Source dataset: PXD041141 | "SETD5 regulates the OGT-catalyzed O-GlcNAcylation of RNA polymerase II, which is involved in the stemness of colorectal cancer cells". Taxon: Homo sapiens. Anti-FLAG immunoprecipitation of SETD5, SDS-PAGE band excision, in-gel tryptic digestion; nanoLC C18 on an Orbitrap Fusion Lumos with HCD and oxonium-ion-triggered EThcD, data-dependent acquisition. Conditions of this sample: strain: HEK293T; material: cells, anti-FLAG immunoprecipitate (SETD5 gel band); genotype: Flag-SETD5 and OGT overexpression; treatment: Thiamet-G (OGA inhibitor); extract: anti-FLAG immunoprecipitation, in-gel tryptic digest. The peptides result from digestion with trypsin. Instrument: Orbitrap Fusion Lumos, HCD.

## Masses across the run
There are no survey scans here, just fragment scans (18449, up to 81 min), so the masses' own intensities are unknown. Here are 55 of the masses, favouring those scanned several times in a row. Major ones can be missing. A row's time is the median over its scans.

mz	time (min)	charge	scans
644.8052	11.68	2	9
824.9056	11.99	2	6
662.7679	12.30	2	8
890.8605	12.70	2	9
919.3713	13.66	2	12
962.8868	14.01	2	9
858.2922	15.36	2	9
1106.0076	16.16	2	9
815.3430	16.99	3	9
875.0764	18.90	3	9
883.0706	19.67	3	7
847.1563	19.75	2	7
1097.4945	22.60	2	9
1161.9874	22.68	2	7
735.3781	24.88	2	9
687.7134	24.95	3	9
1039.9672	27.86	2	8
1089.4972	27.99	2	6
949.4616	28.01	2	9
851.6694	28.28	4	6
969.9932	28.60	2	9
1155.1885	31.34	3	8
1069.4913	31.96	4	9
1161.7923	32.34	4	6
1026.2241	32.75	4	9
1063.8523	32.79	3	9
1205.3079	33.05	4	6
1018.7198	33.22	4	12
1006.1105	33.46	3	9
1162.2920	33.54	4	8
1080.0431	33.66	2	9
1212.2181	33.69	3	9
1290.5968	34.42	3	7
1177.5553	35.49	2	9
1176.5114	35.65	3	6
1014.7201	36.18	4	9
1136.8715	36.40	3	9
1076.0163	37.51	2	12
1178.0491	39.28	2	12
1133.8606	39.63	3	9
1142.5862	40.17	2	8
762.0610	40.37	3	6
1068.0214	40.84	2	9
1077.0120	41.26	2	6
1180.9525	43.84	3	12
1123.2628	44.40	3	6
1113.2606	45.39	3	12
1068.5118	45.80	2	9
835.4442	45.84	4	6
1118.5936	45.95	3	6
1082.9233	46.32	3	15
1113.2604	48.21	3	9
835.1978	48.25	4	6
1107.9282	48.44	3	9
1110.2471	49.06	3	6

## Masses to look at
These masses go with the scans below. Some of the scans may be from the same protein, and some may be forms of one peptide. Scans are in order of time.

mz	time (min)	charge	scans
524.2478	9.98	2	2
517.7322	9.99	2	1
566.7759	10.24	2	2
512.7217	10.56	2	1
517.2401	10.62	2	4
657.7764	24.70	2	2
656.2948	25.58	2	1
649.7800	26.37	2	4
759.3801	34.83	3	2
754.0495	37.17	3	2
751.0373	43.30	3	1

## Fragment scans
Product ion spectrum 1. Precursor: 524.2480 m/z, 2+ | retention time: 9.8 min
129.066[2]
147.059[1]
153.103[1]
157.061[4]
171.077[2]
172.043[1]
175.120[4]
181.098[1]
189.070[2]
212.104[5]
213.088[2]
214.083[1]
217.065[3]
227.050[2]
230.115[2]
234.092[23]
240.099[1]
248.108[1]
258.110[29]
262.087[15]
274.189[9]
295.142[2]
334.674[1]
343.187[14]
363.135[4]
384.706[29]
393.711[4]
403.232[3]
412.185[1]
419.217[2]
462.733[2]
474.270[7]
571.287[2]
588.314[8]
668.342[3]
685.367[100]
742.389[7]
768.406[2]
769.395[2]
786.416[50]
Labelled peaks: 175.120: y1 +R, 274.189: y2 +V, 403.232: y3 +E, 474.270: y4 +A, 588.314: y5 +N, 685.367: y6 +P, 343.187: y6(2+), 786.416: y7 +T, 393.711: y7(2+), 262.087: b2 +SC(pam), 363.135: b3 +T, 571.287: y5-17, 668.342: y6-17, 334.674: y6-17(2+), 768.406: y7-18, 769.395: y7-17, 384.706: y7-18(2+), 234.092: a2, 212.104: internal PN, 412.185: internal PNAE
Sequence: SC(pam)TPNAEVR (confidence 0.75); another sequence or form (confidence 0.25)

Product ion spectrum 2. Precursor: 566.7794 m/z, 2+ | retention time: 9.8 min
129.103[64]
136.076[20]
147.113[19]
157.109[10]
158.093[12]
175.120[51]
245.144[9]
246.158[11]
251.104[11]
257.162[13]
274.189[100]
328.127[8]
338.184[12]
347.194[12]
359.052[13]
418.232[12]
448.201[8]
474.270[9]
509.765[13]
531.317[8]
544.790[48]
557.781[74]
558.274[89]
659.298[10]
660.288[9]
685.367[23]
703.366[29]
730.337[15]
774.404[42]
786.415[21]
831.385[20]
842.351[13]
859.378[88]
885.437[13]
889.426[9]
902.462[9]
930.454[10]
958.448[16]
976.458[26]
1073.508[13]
Labelled peaks: 175.120: y1 +R, 274.189: y2 +V, 474.270: y4 +AE, 685.367: y6 +PN, 786.415: y7 +T, 889.426: y8 +C, 976.458: y9 +S, 448.201: b4, 659.298: b6 +PN, 730.337: b7 +A, 859.378: b8 +E, 958.448: b9 +V, 157.109: y1-18, 158.093: y1-17, 257.162: y2-17, 842.351: b8-17, 831.385: a8, 930.454: a9, 557.781: parent-18(2+), 558.274: parent-17(2+)
Sequence: RSCTPNAEVR (confidence 0.99)

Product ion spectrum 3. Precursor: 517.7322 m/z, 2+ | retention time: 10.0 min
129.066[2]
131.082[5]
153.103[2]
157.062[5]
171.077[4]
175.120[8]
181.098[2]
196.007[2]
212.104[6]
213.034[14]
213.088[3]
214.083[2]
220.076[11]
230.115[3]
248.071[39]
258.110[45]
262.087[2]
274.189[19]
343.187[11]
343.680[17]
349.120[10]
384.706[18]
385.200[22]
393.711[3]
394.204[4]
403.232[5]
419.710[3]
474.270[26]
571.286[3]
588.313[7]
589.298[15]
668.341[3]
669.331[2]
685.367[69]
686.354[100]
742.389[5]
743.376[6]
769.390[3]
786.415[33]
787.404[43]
Against scan 2, this peptide measures about 98.09 Da lighter. Shared peaks include that scan's y1, y2 and y4.
Labelled peaks: 175.120: y1 +R, 274.189: y2 +V, 403.232: y3 +E, 474.270: y4 +A, 589.298: y5 +N(deam), 686.354: y6 +P, 343.680: y6(2+), 787.404: y7 +T, 394.204: y7(2+), 248.071: b2 +SC(cam), 349.120: b3 +T, 571.286: y5-18, 668.341: y6-18, 769.390: y7-18, 385.200: y7-18(2+), 220.076: a2, 213.088: internal PN(deam), 262.087: internal C(cam)T
Sequence: SC(cam)TPN(deam)AEVR (confidence 0.95)

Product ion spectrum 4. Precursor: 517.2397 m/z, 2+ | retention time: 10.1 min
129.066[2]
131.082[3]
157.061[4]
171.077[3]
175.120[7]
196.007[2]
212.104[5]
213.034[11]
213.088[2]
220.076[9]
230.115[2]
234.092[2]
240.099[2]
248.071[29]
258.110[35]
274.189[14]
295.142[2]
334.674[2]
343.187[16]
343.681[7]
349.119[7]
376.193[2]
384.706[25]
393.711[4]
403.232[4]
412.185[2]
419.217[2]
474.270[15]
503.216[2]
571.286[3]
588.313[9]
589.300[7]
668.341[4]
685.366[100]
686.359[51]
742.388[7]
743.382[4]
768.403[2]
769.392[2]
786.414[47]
Relative to scan 3, this peptide measures about 0.99 Da lighter. The peaks in common include scan 3's b2, b3, y1, y2, y3 and y4. Shifted by that mass, divided by the ion's charge: scan 3's y5 to 588.313, y6 to 685.366, y6(2+) to 343.187, y7 to 786.414, y7(2+) to 393.711.
Labelled peaks: 175.120: y1 +R, 274.189: y2 +V, 403.232: y3 +E, 474.270: y4 +A, 588.313: y5 +N, 685.366: y6 +P, 343.187: y6(2+), 786.414: y7 +T, 393.711: y7(2+), 248.071: b2 +SC(cam), 349.119: b3 +T, 571.286: y5-17, 668.341: y6-17, 334.674: y6-17(2+), 768.403: y7-18, 769.392: y7-17, 384.706: y7-18(2+), 220.076: a2, 212.104: internal PN, 412.185: internal PNAE
Sequence: SC(cam)TPNAEVR (confidence 0.99)

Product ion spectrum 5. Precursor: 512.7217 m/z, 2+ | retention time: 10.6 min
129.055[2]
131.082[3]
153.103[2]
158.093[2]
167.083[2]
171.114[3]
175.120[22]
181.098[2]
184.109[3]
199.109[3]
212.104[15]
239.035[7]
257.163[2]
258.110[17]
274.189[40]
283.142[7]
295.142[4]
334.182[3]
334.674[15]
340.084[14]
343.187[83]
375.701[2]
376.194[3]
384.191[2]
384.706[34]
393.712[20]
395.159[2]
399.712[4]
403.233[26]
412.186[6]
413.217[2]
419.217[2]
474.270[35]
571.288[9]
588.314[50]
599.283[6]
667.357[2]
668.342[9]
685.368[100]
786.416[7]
Compared with scan 4, this peptide measures about 9.04 Da lighter. Recurring here: scan 4's y2, y3, y4, y5, y6, y6(2+), y7 and y7(2+). Shifted by that mass: scan 4's b2 to 239.035, b3 to 340.084.
Labelled peaks: 175.120: y1 +R, 274.189: y2 +V, 403.233: y3 +E, 474.270: y4 +A, 588.314: y5 +N, 685.368: y6 +P, 343.187: y6(2+), 786.416: y7 +T, 393.712: y7(2+), 239.035: b2 +SC(triox), 340.084: b3 +T, 158.093: y1-17, 257.163: y2-17, 571.288: y5-17, 667.357: y6-18, 668.342: y6-17, 334.182: y6-18(2+), 334.674: y6-17(2+), 384.706: y7-18(2+), 171.114: internal TP-28, 181.098: internal TP-18, 184.109: internal PN-28, 199.109: internal TP, 212.104: internal PN, 283.142: internal PNA, 384.191: internal TPNA, 412.186: internal PNAE
Sequence: SC(triox)TPNAEVR (confidence 0.90)

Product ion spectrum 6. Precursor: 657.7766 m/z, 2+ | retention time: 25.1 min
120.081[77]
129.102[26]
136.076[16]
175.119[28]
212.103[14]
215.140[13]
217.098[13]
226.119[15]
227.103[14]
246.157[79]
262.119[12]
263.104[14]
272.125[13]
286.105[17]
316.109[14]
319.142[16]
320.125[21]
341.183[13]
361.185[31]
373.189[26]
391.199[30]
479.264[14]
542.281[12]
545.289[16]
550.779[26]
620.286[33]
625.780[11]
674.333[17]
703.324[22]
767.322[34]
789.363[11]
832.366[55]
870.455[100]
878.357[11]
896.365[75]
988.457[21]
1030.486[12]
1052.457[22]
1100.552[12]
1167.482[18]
Labelled peaks: 175.119: y1 +R, 246.157: y2 +A, 361.185: y3 +D, 620.286: y5 +C(cam)V, 767.322: y6 +M(ox), 896.365: y7 +E, 1052.457: y9 +GV, 1167.482: y10 +N(deam), 263.104: b2 +FN(deam), 320.125: b3 +G, 703.324: y6-64, 832.366: y7-64, 878.357: y7-18, 988.457: y9-64, 625.780: parent-64(2+), 272.125: internal N(deam)GV, 120.081: F immonium
Sequence: FN(deam)GVEM(ox)C(cam)VDAR (confidence 0.99)

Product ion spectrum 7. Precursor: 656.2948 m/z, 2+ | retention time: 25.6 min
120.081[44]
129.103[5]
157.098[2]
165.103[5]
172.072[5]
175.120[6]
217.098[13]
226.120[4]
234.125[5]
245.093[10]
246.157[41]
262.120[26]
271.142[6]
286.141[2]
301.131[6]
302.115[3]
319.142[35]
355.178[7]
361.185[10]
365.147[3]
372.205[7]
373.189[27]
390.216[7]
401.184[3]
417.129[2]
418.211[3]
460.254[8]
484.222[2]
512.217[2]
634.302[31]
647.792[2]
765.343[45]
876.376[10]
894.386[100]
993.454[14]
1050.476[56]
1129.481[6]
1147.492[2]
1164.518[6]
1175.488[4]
Relative to scan 6, this peptide measures about 2.96 Da lighter. Shared peaks include scan 6's y1, y2 and y3. Moved by the same mass: scan 6's y10 to 1164.518.
Labelled peaks: 175.120: y1 +R, 246.157: y2 +A, 361.185: y3 +D, 460.254: y4 +V, 634.302: y5 +C(pam), 765.343: y6 +M, 894.386: y7 +E, 993.454: y8 +V, 1050.476: y9 +G, 1164.518: y10 +N, 262.120: b2 +FN, 319.142: b3 +G, 418.211: b4 +V, 876.376: y7-18, 1147.492: y10-17, 245.093: b2-17, 301.131: b3-18, 302.115: b3-17, 401.184: b4-17, 234.125: a2, 390.216: a4, 129.103: internal GV-28, 157.098: internal GV, 172.072: internal NG, 271.142: internal NGV, 286.141: internal GVE, 120.081: F immonium
Sequence: FNGVEMC(pam)VDAR (confidence 0.90)

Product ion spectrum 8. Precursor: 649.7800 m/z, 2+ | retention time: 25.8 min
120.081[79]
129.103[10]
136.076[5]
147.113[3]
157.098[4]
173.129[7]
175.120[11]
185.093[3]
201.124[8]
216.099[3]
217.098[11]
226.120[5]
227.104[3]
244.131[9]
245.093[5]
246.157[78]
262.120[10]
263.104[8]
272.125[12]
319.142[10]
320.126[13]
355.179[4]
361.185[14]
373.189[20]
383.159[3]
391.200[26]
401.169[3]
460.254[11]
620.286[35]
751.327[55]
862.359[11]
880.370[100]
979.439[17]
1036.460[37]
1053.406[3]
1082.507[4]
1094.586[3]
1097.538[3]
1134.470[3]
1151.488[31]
Relative to scan 6, this peptide measures about 15.99 Da lighter. Shared peaks include scan 6's b2, b3, y1, y2, y3 and y5. Moved by the same mass: scan 6's y6 to 751.327, y7 to 880.370, y9 to 1036.460, y10 to 1151.488.
Labelled peaks: 175.120: y1 +R, 246.157: y2 +A, 361.185: y3 +D, 460.254: y4 +V, 620.286: y5 +C(cam), 751.327: y6 +M, 880.370: y7 +E, 979.439: y8 +V, 1036.460: y9 +G, 1151.488: y10 +N(deam), 263.104: b2 +FN(deam), 320.126: b3 +G, 1053.406: b9, 862.359: y7-18, 1134.470: y10-17, 245.093: b2-18, 129.103: internal GV-28, 157.098: internal GV, 272.125: internal N(deam)GV, 401.169: internal N(deam)GVE, 120.081: F immonium
Sequence: FN(deam)GVEMC(cam)VDAR (confidence 0.99)

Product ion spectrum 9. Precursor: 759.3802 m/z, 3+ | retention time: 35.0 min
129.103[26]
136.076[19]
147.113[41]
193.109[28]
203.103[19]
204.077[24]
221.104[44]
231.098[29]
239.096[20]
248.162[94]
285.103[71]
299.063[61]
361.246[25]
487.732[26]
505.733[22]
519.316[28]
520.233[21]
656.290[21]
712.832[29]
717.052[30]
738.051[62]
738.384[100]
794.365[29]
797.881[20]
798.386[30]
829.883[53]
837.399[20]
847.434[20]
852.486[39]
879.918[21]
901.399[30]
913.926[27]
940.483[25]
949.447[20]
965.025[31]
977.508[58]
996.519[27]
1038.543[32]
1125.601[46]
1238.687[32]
Labelled peaks: 147.113: y1 +K, 248.162: y2 +T, 361.246: y3 +I, 519.316: y5 +SA, 852.486: y8 +YAV, 1125.601: y10 +C(cam)I, 1238.687: y11 +L, 996.519: y18(2+), 285.103: b2 +HM(ox), 901.399: b8, 656.290: b11(2+) +HLC(cam), 712.832: b12(2+) +I, 794.365: b13(2+) +Y, 829.883: b14(2+) +A, 129.103: y1-18, 221.104: b2-64, 837.399: b8-64, 913.926: b16-18(2+), 949.447: b17-18(2+), 738.051: parent-64(3+), 136.076: Y immonium, 738.384: parent-64(3+) M+1
Sequence: HM(ox)IADGM(ox)IHLC(cam)IYAVSAITK (confidence 0.99)

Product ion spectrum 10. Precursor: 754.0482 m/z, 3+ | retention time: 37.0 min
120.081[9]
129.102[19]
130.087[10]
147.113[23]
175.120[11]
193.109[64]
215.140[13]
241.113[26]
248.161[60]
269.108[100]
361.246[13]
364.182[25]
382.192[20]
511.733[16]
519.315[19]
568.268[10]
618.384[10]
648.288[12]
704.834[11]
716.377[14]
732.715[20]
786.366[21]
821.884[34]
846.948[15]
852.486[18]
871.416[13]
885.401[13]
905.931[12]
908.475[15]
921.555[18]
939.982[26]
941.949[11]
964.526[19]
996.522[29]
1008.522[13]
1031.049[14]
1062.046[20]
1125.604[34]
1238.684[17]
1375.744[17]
Relative to scan 9, the neutral mass is about 16.00 Da lighter. Shared peaks include scan 9's y1, y2, y3, y5, y8, y10, y11 and y18(2+). Shifted by that mass, divided by the ion's charge: scan 9's b2 to 269.108, b8 to 885.401, b11(2+) to 648.288, b12(2+) to 704.834, b13(2+) to 786.366.
Labelled peaks: 147.113: y1 +K, 248.161: y2 +T, 361.246: y3 +I, 519.315: y5 +SA, 618.384: y6 +V, 852.486: y8 +YA, 1125.604: y10 +C(cam)I, 1238.684: y11 +L, 1375.744: y12 +H, 846.948: y15(2+) +GM(ox)I, 939.982: y17(2+) +AD, 996.522: y18(2+) +I, 1062.046: y19(2+) +M, 269.108: b2 +HM, 382.192: b3 +I, 885.401: b8, 511.733: b9(2+) +H, 648.288: b11(2+) +LC(cam), 704.834: b12(2+) +I, 786.366: b13(2+) +Y, 821.884: b14(2+) +A, 871.416: b15(2+) +V, 129.102: y1-18, 130.087: y1-17, 964.526: y18-64(2+), 364.182: b3-18, 905.931: b16-18(2+), 241.113: a2, 732.715: parent-64(3+), 215.140: internal IT
Sequence: HMIADGM(ox)IHLC(cam)IYAVSAITK (confidence 0.99)

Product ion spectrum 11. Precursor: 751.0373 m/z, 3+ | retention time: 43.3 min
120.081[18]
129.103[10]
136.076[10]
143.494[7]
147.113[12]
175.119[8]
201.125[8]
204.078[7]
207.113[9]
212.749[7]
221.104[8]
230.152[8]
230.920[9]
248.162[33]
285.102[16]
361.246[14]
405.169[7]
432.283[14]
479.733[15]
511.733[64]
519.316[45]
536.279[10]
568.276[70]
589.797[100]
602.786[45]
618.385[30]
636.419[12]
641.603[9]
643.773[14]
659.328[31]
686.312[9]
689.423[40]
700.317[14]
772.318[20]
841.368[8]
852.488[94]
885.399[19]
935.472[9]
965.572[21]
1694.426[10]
Against scan 10, this peptide measures about 9.03 Da lighter. The peaks in common include that scan's b8, b9(2+), y1, y2, y3, y5, y6 and y8. Moved by the same mass, divided by the ion's charge: that scan's b11(2+) to 643.773, b12(2+) to 700.317.
Labelled peaks: 147.113: y1 +K, 248.162: y2 +T, 361.246: y3 +I, 432.283: y4 +A, 519.316: y5 +S, 618.385: y6 +V, 689.423: y7 +A, 852.488: y8 +Y, 965.572: y9 +I, 285.102: b2 +HM(ox), 772.318: b7, 885.399: b8 +I, 511.733: b9(2+) +H, 568.276: b10(2+) +L, 643.773: b11(2+) +C(triox), 700.317: b12(2+) +I, 129.103: y1-18, 230.152: y2-18, 221.104: b2-64, 136.076: Y immonium
Sequence: HM(ox)IADGMIHLC(triox)IYAVSAITK (confidence 0.80); H(ox)MIADGMIHLC(triox)IYAVSAITK (confidence 0.05); another sequence or form (confidence 0.15)
These differ only in where the modification sits.

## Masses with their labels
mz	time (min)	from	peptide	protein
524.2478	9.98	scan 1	SC(pam)TPNAEVR (uncertain)	SETD5 (or a close relative), if the peptide is right
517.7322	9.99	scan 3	SC(cam)TPN(deam)AEVR	SETD5 (or a close relative)
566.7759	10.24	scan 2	RSCTPNAEVR	SETD5 (or a close relative)
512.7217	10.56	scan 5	SC(triox)TPNAEVR	SETD5 (or a close relative)
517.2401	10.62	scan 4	SC(cam)TPNAEVR	SETD5 (or a close relative)
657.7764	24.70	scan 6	FN(deam)GVEM(ox)C(cam)VDAR	SETD5
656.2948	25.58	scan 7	FNGVEMC(pam)VDAR	SETD5
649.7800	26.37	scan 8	FN(deam)GVEMC(cam)VDAR	SETD5
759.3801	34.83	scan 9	HM(ox)IADGM(ox)IHLC(cam)IYAVSAITK	SETD5
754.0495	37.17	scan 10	HMIADGM(ox)IHLC(cam)IYAVSAITK	SETD5
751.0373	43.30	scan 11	HM(ox)IADGMIHLC(triox)IYAVSAITK (site uncertain)	SETD5

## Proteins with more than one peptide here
- Scans 2, 3, 4, 5, 6, 7, 8, 9, 10 and 11: 4 peptides of Histone-lysine N-methyltransferase SETD5 (SETD5, Q9C0A6). These scans cover residues 331-341 and 352-381 of its 1442 residues. 2 of the peptides could also come from a close relative. Scan 1 may belong here too.